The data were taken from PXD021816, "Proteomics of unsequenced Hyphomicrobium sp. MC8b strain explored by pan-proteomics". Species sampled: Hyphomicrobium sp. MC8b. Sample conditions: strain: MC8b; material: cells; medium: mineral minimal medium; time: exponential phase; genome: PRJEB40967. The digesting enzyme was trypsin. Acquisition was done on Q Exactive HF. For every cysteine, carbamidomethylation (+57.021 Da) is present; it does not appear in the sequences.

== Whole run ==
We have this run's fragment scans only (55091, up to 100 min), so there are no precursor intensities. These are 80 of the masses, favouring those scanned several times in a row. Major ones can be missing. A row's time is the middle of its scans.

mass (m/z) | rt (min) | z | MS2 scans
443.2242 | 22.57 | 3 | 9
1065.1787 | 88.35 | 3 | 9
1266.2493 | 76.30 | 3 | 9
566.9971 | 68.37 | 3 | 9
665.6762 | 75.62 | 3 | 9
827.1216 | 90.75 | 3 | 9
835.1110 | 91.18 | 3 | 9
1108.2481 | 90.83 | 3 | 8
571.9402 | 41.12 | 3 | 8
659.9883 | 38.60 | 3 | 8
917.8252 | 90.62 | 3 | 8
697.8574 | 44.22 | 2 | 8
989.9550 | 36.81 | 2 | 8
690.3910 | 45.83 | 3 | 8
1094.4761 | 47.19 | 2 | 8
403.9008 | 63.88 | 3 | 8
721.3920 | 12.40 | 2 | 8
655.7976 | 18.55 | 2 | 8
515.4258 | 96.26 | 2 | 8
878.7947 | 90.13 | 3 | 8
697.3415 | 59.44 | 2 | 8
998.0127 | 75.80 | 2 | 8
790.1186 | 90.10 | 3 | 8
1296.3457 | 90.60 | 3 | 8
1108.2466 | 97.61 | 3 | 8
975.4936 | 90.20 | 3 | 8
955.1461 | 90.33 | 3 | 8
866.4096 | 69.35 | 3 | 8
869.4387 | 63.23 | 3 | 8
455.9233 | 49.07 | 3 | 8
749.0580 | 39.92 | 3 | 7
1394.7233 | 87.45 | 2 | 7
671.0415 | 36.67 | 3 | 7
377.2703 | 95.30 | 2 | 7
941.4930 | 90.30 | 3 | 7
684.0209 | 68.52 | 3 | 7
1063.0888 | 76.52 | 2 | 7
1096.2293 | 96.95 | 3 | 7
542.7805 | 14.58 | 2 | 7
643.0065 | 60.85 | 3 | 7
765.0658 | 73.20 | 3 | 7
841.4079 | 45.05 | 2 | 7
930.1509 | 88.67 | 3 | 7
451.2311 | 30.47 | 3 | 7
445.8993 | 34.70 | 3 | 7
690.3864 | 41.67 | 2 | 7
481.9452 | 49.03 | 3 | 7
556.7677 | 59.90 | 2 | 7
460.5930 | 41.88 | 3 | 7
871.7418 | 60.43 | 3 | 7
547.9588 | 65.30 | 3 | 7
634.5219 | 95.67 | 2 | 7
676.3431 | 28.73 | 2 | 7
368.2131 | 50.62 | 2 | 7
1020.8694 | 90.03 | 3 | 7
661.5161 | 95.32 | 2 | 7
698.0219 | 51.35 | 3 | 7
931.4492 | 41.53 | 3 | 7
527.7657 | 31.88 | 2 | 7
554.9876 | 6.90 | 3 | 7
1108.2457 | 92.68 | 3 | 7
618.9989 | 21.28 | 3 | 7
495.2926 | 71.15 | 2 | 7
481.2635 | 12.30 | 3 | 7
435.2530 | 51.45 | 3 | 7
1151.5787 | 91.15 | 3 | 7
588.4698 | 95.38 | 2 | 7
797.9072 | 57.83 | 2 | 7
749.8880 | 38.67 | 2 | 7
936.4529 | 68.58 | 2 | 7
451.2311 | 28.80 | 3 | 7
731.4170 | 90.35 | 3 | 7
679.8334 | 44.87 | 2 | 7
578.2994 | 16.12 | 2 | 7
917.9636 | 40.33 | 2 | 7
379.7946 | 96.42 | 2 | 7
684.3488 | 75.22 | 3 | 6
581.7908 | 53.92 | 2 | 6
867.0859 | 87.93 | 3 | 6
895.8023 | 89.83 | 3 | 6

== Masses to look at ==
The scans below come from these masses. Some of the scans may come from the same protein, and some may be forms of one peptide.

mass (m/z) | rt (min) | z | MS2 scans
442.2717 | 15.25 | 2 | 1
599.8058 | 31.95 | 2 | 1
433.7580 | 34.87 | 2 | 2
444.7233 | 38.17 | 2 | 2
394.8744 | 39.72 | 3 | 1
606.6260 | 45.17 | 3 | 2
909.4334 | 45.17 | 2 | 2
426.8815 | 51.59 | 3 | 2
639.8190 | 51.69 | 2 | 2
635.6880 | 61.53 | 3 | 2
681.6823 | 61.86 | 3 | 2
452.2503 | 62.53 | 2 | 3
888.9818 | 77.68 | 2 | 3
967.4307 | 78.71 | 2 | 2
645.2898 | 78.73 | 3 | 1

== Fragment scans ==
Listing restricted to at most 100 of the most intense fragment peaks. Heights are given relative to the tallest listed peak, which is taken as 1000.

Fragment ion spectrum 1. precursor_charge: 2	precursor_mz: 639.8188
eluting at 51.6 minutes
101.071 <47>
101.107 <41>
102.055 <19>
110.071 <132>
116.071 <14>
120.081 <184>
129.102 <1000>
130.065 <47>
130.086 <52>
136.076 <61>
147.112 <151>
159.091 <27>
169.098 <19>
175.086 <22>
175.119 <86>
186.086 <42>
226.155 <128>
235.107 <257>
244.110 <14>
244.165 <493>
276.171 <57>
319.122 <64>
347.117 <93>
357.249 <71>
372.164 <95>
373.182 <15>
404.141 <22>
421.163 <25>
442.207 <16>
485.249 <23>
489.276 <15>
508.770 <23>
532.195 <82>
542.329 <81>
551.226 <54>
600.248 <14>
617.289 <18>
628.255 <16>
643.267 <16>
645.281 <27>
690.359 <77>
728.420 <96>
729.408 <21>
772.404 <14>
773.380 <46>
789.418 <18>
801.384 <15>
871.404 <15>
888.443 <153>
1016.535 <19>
Match: DFKCWGQLPK, probability 99%
Fragment assignments:
101.071,immonium Q
101.107,immonium K
120.081,immonium F
129.102,y1-H2O
130.086,y1-NH3
147.112,y1
159.091,immonium W
186.086,internal GQ
226.155,y2-H2O
235.107,a2
244.110,internal WG
244.165,y2
276.171,internal FK
319.122,internal CW-CO
347.117,internal CW
357.249,y3
372.164,internal WGQ
373.182,b3-H2O
404.141,internal CWG
485.249,internal WGQL
508.770,y8^2
532.195,internal CWGQ
542.329,y5
551.226,b4
871.404,y7-NH3
888.443,y7
1016.535,y8

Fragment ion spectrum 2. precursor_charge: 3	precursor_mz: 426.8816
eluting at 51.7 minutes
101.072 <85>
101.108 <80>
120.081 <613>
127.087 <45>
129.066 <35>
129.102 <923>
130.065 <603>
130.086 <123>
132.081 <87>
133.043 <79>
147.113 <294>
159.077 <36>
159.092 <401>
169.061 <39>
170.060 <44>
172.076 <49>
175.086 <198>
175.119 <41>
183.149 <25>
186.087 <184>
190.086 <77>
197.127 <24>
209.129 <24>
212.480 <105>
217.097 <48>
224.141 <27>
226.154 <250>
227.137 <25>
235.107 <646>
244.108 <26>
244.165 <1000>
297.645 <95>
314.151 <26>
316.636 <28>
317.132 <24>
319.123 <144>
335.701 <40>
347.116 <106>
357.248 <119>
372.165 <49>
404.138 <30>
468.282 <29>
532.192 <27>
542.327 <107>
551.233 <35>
Same neutral mass as scan 1, in a different charge state and at about the same time. Shared peaks include that scan's b4, y1, y2, y3 and y5.
Match: DFKCWGQLPK, probability 99%
Fragment assignments:
101.072,immonium Q
101.108,immonium K
120.081,immonium F
129.102,y1-H2O
130.086,y1-NH3
133.043,immonium C(cam)
147.113,y1
159.092,immonium W
186.087,internal GQ
226.154,y2-H2O
227.137,y2-NH3
235.107,a2
244.108,internal WG
244.165,y2
319.123,internal CW-CO
347.116,internal CW
357.248,y3
372.165,internal WGQ
404.138,internal CWG
468.282,y4-NH3
532.192,internal CWGQ
542.327,y5
551.233,b4

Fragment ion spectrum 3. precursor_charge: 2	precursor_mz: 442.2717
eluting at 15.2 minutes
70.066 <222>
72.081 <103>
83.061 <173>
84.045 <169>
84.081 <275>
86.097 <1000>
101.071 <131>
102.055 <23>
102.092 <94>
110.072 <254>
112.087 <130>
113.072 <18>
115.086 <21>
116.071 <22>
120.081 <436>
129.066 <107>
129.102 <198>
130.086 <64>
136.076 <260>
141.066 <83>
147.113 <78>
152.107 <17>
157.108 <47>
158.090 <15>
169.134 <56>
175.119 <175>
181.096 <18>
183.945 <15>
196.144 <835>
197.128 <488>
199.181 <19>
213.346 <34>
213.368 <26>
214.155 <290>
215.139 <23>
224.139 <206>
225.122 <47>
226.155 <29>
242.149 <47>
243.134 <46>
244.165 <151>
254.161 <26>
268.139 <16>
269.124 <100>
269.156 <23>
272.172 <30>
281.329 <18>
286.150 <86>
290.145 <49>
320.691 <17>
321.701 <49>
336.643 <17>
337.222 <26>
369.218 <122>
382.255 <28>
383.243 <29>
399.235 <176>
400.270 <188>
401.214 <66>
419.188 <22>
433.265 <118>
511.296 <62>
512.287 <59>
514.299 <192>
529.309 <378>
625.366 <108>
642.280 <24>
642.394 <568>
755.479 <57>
Match: QLLERPK, probability 99%
Fragment assignments:
70.066,immonium P
84.045,immonium E-H2O
84.081,immonium K-NH3
86.097,immonium L/I
101.071,a1
102.055,immonium E
112.087,immonium R-NH3
129.102,y1-H2O
130.086,y1-NH3
147.113,y1
214.155,a2
215.139,internal LE-CO
224.139,b2-H2O
225.122,b2-NH3
226.155,y2-H2O
242.149,b2
243.134,internal LE
244.165,y2
254.161,internal RP
268.139,internal ER-H2O
286.150,internal ER
320.691,b5^2
321.701,y5^2
337.222,b3-H2O
369.218,b6^2
382.255,y3-H2O
383.243,y3-NH3
399.235,internal LER
400.270,y3
433.265,precursor-H2O^2
511.296,y4-H2O
512.287,y4-NH3
529.309,y4
625.366,y5-NH3
642.394,y5
755.479,y6

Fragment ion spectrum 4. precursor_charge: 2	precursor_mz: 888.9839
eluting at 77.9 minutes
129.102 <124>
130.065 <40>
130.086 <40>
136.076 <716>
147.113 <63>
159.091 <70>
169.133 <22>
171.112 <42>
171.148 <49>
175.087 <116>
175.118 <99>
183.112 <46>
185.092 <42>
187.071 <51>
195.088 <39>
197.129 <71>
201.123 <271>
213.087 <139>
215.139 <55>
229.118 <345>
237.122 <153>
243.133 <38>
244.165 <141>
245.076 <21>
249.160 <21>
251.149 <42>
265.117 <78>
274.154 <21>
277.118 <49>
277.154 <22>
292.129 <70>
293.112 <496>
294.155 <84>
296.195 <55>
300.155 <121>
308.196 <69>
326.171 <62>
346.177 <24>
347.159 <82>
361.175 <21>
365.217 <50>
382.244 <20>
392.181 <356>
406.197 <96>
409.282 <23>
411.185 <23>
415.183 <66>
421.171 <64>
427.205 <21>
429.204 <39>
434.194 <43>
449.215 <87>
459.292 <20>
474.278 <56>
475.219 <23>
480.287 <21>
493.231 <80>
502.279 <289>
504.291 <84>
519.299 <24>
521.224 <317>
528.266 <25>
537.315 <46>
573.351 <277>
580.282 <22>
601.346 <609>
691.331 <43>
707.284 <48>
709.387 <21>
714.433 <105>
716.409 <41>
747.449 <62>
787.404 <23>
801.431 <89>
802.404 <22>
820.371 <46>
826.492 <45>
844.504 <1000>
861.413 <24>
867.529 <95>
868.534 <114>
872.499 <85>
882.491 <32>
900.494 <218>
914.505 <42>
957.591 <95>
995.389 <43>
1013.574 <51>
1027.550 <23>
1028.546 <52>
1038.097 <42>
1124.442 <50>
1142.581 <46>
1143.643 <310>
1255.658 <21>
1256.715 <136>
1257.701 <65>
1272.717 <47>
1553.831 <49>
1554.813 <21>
Match: DLYEIGEIPPLGHVPK, probability 99%
Fragment assignments:
129.102,y1-H2O
130.086,y1-NH3
136.076,immonium Y
147.113,y1
201.123,a2
229.118,b2
244.165,y2
294.155,internal GHV
300.155,internal EIG
308.196,internal IPP
365.217,internal PPLG
392.181,b3
406.197,internal LYE
493.231,a4
502.279,internal PPLGH
504.291,internal PLGHV
521.224,b4
537.315,y5
601.346,internal PPLGHV
691.331,b6
747.449,y7
820.371,b7
844.504,y8
957.591,y9
1143.643,y11

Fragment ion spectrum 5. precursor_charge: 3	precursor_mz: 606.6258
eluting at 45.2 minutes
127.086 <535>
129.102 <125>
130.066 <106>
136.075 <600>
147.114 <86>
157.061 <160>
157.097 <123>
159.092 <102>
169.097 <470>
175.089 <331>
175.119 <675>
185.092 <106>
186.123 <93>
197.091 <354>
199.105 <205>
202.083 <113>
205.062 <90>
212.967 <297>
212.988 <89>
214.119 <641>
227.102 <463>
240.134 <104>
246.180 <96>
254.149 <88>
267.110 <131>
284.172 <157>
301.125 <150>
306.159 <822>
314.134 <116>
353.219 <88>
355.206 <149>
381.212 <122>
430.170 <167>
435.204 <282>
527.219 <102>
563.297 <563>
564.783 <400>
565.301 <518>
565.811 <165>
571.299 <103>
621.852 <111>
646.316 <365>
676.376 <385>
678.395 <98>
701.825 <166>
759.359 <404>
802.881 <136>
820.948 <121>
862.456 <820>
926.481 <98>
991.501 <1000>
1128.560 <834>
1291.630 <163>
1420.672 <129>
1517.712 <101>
Match: VNSPEYHEWLKEMR, probability 99%
Fragment assignments:
136.075,immonium Y
157.097,internal SP-CO
159.092,immonium W
175.119,y1
185.092,internal SP
186.123,a2
197.091,b2-NH3
202.083,internal NS
214.119,b2
227.102,internal PE
267.110,internal HE
306.159,y2
314.134,internal SPE
430.170,internal EYH
435.204,y3
563.297,y4
564.783,y8^2
646.316,y9^2
676.376,y5
701.825,y10-H2O^2
759.359,y11^2
802.881,y12^2
862.456,y6
991.501,y7
1128.560,y8
1291.630,y9
1420.672,y10
1517.712,y11

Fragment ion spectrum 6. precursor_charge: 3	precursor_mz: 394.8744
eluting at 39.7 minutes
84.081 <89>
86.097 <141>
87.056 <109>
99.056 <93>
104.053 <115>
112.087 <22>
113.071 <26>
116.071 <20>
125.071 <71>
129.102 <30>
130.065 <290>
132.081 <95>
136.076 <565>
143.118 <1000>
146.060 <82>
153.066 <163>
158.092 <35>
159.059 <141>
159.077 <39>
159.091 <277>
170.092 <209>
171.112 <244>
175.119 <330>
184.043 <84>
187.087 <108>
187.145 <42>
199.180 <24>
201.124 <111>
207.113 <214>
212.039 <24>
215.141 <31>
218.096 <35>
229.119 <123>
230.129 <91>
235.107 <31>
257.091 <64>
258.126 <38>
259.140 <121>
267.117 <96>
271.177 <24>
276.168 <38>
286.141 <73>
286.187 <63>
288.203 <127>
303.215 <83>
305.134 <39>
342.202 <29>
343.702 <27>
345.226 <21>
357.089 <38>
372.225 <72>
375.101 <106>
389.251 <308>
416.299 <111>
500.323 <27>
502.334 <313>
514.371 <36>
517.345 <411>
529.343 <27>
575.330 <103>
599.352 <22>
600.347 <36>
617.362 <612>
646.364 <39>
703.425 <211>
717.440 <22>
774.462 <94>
Match: NMYAWTIRK, probability 98%
Fragment assignments:
84.081,immonium K-NH3
86.097,immonium L/I
87.056,a1
104.053,immonium M
112.087,immonium R-NH3
129.102,y1-H2O
136.076,immonium Y
159.091,immonium W
218.096,a2
286.187,y2-NH3
303.215,y2
343.702,y5-NH3^2
416.299,y3
500.323,y4-NH3
517.345,y4
703.425,y5
774.462,y6

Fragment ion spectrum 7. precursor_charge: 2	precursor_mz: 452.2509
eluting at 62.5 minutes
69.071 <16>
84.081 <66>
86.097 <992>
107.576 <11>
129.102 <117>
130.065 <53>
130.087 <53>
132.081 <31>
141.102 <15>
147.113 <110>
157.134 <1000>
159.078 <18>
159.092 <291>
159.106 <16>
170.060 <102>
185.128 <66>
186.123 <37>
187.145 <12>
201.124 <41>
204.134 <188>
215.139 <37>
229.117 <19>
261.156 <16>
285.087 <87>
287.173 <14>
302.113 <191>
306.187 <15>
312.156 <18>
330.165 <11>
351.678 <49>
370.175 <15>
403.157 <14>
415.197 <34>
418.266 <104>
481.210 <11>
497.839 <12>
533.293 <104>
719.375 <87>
Match: AIWDITGK, probability 85%; else another sequence or form, probability 15%
Fragment assignments:
84.081,immonium K-NH3
86.097,immonium L/I
129.102,y1-H2O
130.087,y1-NH3
147.113,y1
157.134,a2
159.078,internal TG
159.092,immonium W
185.128,b2
186.123,y2-H2O
187.145,internal IT-CO
201.124,y4-NH3^2
204.134,y2
215.139,internal IT
229.117,internal DI
287.173,y3-H2O
302.113,internal WD
312.156,internal DIT-H2O
330.165,internal DIT
351.678,y6-NH3^2
415.197,internal IWD
418.266,y4
533.293,y5
719.375,y6

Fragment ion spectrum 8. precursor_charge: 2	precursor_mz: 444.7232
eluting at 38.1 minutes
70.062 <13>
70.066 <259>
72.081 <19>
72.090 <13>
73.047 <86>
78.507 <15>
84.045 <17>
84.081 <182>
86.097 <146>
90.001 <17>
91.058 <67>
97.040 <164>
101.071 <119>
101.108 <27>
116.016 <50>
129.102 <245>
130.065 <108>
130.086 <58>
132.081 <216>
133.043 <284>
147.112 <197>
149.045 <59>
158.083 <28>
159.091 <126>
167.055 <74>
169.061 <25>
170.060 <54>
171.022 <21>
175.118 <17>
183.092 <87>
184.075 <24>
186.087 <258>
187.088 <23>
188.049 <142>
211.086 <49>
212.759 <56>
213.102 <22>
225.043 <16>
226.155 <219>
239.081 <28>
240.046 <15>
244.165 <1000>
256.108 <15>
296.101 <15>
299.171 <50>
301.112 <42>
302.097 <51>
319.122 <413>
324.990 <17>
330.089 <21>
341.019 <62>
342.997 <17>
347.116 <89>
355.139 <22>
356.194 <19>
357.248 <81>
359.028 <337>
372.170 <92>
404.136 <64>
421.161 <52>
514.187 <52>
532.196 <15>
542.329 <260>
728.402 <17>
Compared with scan 2, the neutral mass is about 390.19 Da lighter. Shared peaks include scan 2's y1, y2, y3 and y5.
Match: CWGQLPK, probability 99%
Fragment assignments:
70.066,immonium P
84.045,immonium Q-NH3
84.081,immonium K-NH3
86.097,immonium L/I
101.071,immonium Q
101.108,immonium K
129.102,y1-H2O
130.086,y1-NH3
133.043,a1
147.112,y1
159.091,immonium W
186.087,internal GQ
226.155,y2-H2O
244.165,y2
299.171,internal GQL
319.122,a2
347.116,b2
356.194,y6-NH3^2
357.248,y3
404.136,b3
514.187,b4-H2O
532.196,b4
542.329,y5
728.402,y6

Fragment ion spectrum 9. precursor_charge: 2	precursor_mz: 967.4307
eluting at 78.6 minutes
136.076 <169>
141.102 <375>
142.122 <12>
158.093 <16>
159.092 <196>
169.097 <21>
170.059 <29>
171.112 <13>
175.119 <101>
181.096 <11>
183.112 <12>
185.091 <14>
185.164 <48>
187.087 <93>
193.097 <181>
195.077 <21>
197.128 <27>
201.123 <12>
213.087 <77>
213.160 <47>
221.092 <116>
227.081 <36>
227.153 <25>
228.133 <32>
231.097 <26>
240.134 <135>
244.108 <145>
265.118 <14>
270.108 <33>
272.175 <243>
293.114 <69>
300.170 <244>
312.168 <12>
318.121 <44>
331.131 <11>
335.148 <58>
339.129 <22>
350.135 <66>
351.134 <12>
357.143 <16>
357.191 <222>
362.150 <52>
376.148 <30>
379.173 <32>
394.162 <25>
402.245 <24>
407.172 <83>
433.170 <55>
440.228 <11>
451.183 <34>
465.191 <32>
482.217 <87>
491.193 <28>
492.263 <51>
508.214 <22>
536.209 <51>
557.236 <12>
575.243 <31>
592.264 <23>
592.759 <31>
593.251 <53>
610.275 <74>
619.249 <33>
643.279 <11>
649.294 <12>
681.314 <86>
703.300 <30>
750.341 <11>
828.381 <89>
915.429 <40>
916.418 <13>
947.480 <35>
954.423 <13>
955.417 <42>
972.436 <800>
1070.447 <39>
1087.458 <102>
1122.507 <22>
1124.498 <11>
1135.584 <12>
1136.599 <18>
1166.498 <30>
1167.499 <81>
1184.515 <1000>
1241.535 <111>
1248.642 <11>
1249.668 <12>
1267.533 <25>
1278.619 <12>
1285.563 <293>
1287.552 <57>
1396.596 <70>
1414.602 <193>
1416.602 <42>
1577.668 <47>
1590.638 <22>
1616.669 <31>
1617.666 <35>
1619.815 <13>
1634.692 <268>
Match: IWGYETPDGSFAQFCR, probability 99%
Fragment assignments:
136.076,immonium Y
158.093,y1-NH3
159.092,immonium W
175.119,y1
185.091,internal PD-CO
193.097,internal GY-CO
213.087,internal PD
221.092,internal GY
231.097,internal ET
244.108,internal WG
265.118,internal YE-CO
270.108,internal PDG
272.175,a2
293.114,internal YE
300.170,b2
318.121,y2-NH3
335.148,y2
350.135,internal GYE
357.143,internal PDGS
357.191,b3
376.148,internal YET-H2O
394.162,internal YET
407.172,internal WGY
451.183,internal GYET
465.191,y3-NH3
482.217,y3
575.243,internal PDGSFA
592.264,y4-H2O
592.759,y10^2
593.251,y4-NH3
610.275,y4
643.279,y11^2
649.294,b5
681.314,y5
750.341,b6
828.381,y6
954.423,y8-H2O
955.417,y8-NH3
972.436,y8
1087.458,y9
1166.498,y10-H2O
1167.499,y10-NH3
1184.515,y10
1285.563,y11
1396.596,y12-H2O
1414.602,y12
1577.668,y13
1616.669,y14-H2O
1617.666,y14-NH3
1634.692,y14

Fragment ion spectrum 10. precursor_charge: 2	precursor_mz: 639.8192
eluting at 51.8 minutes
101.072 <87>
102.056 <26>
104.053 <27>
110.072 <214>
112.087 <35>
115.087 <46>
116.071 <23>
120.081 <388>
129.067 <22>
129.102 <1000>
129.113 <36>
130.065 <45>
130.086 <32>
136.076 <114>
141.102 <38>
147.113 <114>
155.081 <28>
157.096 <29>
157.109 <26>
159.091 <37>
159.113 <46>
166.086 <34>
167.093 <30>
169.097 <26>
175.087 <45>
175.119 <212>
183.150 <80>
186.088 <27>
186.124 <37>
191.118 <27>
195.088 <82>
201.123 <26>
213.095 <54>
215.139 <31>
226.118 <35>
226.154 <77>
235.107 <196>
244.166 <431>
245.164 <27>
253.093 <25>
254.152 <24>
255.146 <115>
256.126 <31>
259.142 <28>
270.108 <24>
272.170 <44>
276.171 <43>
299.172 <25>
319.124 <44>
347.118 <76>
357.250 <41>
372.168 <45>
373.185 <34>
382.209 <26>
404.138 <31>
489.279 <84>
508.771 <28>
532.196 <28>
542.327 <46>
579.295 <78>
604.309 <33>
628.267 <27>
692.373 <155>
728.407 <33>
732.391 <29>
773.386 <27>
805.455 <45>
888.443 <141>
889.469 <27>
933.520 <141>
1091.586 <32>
Same precursor as scan 1 and at about the same time. The peaks in common include scan 1's y1, y2, y3, y5, y7 and y8^2.
Match: DFKCWGQLPK, probability 99%
Fragment assignments:
101.072,immonium Q
120.081,immonium F
129.102,y1-H2O
130.086,y1-NH3
147.113,y1
159.091,immonium W
226.154,y2-H2O
235.107,a2
244.166,y2
299.172,internal GQL
357.250,y3
372.168,internal WGQ
373.185,b3-H2O
404.138,internal CWG
508.771,y8^2
532.196,internal CWGQ
542.327,y5
728.407,y6
888.443,y7

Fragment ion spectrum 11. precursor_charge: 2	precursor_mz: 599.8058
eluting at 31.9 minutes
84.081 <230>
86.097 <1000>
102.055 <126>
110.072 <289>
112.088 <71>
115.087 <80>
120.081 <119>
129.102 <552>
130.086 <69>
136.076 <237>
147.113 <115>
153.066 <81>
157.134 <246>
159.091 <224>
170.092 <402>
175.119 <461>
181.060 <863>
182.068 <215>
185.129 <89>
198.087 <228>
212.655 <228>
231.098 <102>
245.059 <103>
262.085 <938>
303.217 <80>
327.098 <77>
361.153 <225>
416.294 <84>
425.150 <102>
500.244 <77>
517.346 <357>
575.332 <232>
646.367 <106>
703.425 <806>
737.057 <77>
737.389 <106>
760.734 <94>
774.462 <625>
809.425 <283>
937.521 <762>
Relative to scan 6, the neutral mass is about 16.00 Da heavier. Shared peaks include scan 6's y2, y3, y4, y5 and y6.
Match: NM[+15.9949]YAWTIRK, probability 99%
Fragment assignments:
84.081,immonium K-NH3
86.097,immonium L/I
112.088,immonium R-NH3
129.102,y1-H2O
130.086,y1-NH3
136.076,immonium Y
147.113,y1
159.091,immonium W
198.087,b2-CH4SO
245.059,b2-NH3
262.085,b2
303.217,y2
361.153,b3-CH4SO
416.294,y3
425.150,b3
517.346,y4
703.425,y5
774.462,y6
937.521,y7

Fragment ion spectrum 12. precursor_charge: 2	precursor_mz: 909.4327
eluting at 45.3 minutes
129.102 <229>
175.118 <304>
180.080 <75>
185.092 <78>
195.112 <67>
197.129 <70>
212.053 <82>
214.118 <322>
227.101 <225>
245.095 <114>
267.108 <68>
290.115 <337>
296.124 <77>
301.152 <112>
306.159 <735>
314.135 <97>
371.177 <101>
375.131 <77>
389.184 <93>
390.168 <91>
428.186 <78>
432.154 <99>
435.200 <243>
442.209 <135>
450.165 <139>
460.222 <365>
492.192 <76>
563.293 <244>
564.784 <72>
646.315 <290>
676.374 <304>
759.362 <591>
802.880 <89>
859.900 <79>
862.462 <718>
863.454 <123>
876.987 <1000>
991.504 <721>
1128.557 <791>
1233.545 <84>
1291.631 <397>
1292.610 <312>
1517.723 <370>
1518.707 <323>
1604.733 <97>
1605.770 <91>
Same neutral mass as scan 5, at another charge and at about the same time. Shared peaks include scan 5's y7, y8, y8^2, y9, y9^2, y11, y11^2 and y12^2.
Match: VNSPEYHEWLKEMR, probability 99%
Fragment assignments:
175.118,y1
185.092,internal SP
214.118,b2
227.101,internal PE
267.108,internal HE
296.124,internal SPE-H2O
301.152,b3
306.159,y2
314.135,internal SPE
371.177,internal KEM-H2O
389.184,internal KEM
390.168,internal PEY
435.200,y3
563.293,y4
564.784,y8^2
646.315,y9^2
676.374,y5
759.362,y11^2
802.880,y12^2
859.900,y13^2
862.462,y6
991.504,y7
1128.557,y8
1291.631,y9
1517.723,y11
1604.733,y12

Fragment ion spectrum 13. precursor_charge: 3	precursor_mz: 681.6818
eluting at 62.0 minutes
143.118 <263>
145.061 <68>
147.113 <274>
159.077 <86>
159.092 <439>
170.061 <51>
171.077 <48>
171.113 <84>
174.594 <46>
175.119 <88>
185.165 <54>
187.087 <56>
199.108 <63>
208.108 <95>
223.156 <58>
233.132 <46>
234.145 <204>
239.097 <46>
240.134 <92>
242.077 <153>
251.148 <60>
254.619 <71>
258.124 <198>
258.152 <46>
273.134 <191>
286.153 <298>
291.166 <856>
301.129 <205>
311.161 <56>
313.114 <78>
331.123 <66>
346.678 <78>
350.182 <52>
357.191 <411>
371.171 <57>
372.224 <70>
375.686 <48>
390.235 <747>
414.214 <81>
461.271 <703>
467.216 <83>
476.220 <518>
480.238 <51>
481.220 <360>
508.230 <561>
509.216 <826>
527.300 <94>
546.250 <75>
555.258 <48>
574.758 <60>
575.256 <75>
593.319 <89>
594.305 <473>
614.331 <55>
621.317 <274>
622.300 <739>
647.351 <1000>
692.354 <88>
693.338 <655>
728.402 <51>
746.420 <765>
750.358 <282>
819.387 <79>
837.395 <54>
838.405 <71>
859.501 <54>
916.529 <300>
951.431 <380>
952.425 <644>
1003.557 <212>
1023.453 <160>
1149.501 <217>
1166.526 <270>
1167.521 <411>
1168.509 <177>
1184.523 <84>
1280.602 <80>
Match: QPYHIAGSDASGIVWAVGSK, probability 99%
Fragment assignments:
143.118,internal GI-CO
145.061,internal GS
147.113,y1
159.077,internal AS
159.092,immonium W
171.113,internal GI
208.108,b2-H2O
223.156,internal HI-CO
234.145,y2
251.148,internal HI
254.619,b4-H2O^2
258.124,internal WA
273.134,internal YH-CO
286.153,internal VW
291.166,y3
301.129,internal YH
311.161,b5-H2O^2
331.123,internal AGSD
346.678,b6-H2O^2
357.191,internal VWA
371.171,b3-H2O
372.224,y4-H2O
390.235,y4
414.214,internal YHI
461.271,y5
476.220,b9-H2O^2
508.230,b4-H2O
509.216,b4-NH3
555.258,b11-H2O^2
621.317,b5-H2O
622.300,b5-NH3
647.351,y6
692.354,b6-H2O
693.338,b6-NH3
728.402,y7-H2O
746.420,y7
750.358,b7-NH3
837.395,b8-NH3
859.501,y8
916.529,y9
951.431,b9-H2O
1003.557,y10
1023.453,b10-NH3
1166.526,b12-H2O
1184.523,b12

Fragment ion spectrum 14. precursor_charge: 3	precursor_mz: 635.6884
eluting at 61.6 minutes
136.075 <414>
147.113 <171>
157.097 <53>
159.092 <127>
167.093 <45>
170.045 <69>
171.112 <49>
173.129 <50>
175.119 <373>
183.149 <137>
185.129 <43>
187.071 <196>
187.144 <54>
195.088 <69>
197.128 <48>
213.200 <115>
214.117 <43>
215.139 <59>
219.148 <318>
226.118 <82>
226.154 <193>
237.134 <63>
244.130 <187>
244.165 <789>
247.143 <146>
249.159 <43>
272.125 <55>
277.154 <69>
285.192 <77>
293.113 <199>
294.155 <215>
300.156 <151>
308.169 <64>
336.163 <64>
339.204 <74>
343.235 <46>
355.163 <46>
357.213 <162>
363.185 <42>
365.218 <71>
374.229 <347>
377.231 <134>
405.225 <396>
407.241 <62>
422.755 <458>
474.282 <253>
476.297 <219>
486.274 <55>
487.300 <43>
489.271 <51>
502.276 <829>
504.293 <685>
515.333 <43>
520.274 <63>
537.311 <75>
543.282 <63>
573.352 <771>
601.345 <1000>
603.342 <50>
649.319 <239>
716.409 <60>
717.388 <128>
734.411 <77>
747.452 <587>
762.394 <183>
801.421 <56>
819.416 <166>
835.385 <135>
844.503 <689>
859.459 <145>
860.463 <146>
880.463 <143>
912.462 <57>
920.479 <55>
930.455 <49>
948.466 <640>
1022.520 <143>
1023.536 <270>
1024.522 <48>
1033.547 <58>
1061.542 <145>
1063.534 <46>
Compared with scan 4, the neutral mass is about 128.09 Da heavier. Shared peaks include that scan's y1, y2, y5, y7 and y8. Moved by the same mass: that scan's b2 to 357.213 (b3 here), b3 to 520.274 (b4 here), b4 to 649.319 (b5 here), b6 to 819.416 (b7 here), b7 to 948.466 (b8 here).
Match: KDLYEIGEIPPLGHVPK, probability 99%
Fragment assignments:
136.075,immonium Y
147.113,y1
226.118,b2-H2O
226.154,y2-H2O
244.130,b2
244.165,y2
294.155,internal GHV
300.156,internal EIG
308.169,internal LGH
339.204,b3-H2O
343.235,y3
357.213,b3
365.218,internal PPLG
374.229,y7^2
405.225,internal PLGH
407.241,internal LGHV
422.755,y8^2
502.276,internal PPLGH
504.293,internal PLGHV
520.274,b4
537.311,y5
601.345,internal PPLGHV
649.319,b5
734.411,a6
747.452,y7
762.394,b6
801.421,b7-H2O
819.416,b7
844.503,y8
880.463,y16-NH3^2
930.455,b8-H2O
948.466,b8
1061.542,b9

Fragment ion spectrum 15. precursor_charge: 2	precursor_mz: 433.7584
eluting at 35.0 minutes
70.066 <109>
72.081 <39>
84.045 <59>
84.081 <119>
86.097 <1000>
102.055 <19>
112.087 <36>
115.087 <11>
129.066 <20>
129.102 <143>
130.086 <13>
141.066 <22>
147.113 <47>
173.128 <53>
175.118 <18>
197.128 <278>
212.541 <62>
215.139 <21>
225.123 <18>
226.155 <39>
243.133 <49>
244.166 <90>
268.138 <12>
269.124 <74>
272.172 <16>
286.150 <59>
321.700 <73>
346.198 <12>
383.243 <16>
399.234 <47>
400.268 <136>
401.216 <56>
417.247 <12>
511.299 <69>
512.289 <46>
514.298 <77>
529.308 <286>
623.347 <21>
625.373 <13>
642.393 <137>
Compared with scan 3, the neutral mass is about 17.03 Da lighter. The peaks in common include scan 3's y1, y2, y3, y4, y5 and y5^2. Shifted by that mass: scan 3's b2 to 225.123.
Match: [-17.0265]-QLLERPK, probability 99%
Fragment assignments:
70.066,immonium P
84.045,a1
84.081,immonium K-NH3
86.097,immonium L/I
102.055,immonium E
112.087,immonium R-NH3
129.102,y1-H2O
130.086,y1-NH3
147.113,y1
197.128,a2
215.139,internal LE-CO
225.123,b2
226.155,y2-H2O
243.133,internal LE
244.166,y2
268.138,internal ER-H2O
286.150,internal ER
321.700,y5^2
383.243,y3-NH3
399.234,internal LER
400.268,y3
511.299,y4-H2O
529.308,y4
623.347,b5
642.393,y5

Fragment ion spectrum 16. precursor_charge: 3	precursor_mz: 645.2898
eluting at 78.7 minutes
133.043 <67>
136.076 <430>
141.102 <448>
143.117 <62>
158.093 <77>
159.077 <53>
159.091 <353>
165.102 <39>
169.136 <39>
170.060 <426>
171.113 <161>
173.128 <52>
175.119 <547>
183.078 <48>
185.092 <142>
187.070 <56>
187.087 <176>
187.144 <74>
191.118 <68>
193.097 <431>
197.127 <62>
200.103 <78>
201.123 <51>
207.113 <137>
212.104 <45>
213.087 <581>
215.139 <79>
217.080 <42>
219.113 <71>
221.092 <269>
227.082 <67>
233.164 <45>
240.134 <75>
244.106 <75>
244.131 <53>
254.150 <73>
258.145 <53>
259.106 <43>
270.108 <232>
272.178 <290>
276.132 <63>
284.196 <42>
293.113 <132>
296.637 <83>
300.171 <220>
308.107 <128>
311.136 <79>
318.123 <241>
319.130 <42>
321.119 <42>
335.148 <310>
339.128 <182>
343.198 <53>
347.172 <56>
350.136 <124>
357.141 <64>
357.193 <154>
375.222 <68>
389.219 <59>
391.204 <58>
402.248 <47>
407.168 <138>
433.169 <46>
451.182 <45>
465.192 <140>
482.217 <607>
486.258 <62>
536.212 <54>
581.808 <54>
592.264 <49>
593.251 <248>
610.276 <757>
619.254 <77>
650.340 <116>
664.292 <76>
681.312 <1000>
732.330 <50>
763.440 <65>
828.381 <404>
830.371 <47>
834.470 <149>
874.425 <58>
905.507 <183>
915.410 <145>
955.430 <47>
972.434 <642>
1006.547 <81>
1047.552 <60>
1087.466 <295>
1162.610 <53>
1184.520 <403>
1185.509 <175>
The same neutral mass as scan 9, in a different charge state and at about the same time. The peaks in common include that scan's y2, y3, y4, y5, y6, y8, y9 and y10.
Match: IWGYETPDGSFAQFCR, probability 99%
Fragment assignments:
133.043,immonium C(cam)
136.076,immonium Y
158.093,y1-NH3
159.091,immonium W
175.119,y1
185.092,internal PD-CO
191.118,internal FA-CO
193.097,internal GY-CO
200.103,internal AQ
213.087,internal PD
219.113,internal FA
221.092,internal GY
244.106,internal WG
270.108,internal PDG
272.178,a2
276.132,internal QF
293.113,internal YE
300.171,b2
308.107,internal FC
318.123,y2-NH3
335.148,y2
347.172,internal FAQ
350.136,internal GYE
357.141,internal PDGS
357.193,b3
407.168,internal WGY
451.182,internal GYET
465.192,y3-NH3
482.217,y3
536.212,internal WGYE
592.264,y4-H2O
593.251,y4-NH3
610.276,y4
664.292,y5-NH3
681.312,y5
732.330,b6-H2O
828.381,y6
915.410,y7
972.434,y8
1087.466,y9
1184.520,y10

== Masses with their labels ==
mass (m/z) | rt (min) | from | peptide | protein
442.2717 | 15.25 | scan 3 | QLLERPK | Crotonyl-CoA carboxylase/reductase (A0A1I7MTN1)
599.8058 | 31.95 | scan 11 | NM[+15.9949]YAWTIRK | Crotonyl-CoA carboxylase/reductase (A0A1I7MTN1)
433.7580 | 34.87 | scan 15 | [-17.0265]-QLLERPK | Crotonyl-CoA carboxylase/reductase (A0A1I7MTN1)
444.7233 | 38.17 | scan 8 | CWGQLPK | Crotonyl-CoA carboxylase/reductase (A0A1I7MTN1)
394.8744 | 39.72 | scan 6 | NMYAWTIRK | Crotonyl-CoA carboxylase/reductase (A0A1I7MTN1)
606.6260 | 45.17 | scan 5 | VNSPEYHEWLKEMR | Crotonyl-CoA carboxylase/reductase (A0A1I7MTN1)
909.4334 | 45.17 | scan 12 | VNSPEYHEWLKEMR | Crotonyl-CoA carboxylase/reductase (A0A1I7MTN1)
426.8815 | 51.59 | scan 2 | DFKCWGQLPK | a variant or close relative of Crotonyl-CoA carboxylase/reductase (A0A1I7MTN1)
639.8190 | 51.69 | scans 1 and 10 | DFKCWGQLPK | a variant or close relative of Crotonyl-CoA carboxylase/reductase (A0A1I7MTN1)
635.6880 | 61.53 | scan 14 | KDLYEIGEIPPLGHVPK | Crotonyl-CoA carboxylase/reductase (A0A1I7MTN1)
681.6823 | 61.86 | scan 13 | QPYHIAGSDASGIVWAVGSK | Crotonyl-CoA carboxylase/reductase (A0A1I7MTN1)
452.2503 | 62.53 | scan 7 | AIWDITGK | a variant or close relative of Crotonyl-CoA carboxylase/reductase (A0A1I7MTN1)
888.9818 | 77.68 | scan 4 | DLYEIGEIPPLGHVPK | Crotonyl-CoA carboxylase/reductase (A0A1I7MTN1)
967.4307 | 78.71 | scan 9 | IWGYETPDGSFAQFCR | Crotonyl-CoA carboxylase/reductase (A0A1I7MTN1)
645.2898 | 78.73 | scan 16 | IWGYETPDGSFAQFCR | Crotonyl-CoA carboxylase/reductase (A0A1I7MTN1)

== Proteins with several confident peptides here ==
- Scans 1, 2, 3, 4, 5, 6, 7, 8, 9, 10, 11, 12, 13, 14, 15 and 16: 10 peptides of Crotonyl-CoA carboxylase/reductase (SAMN04488557_0099, A0A1I7MTN1, Hyphomicrobium facile) or of its close relatives.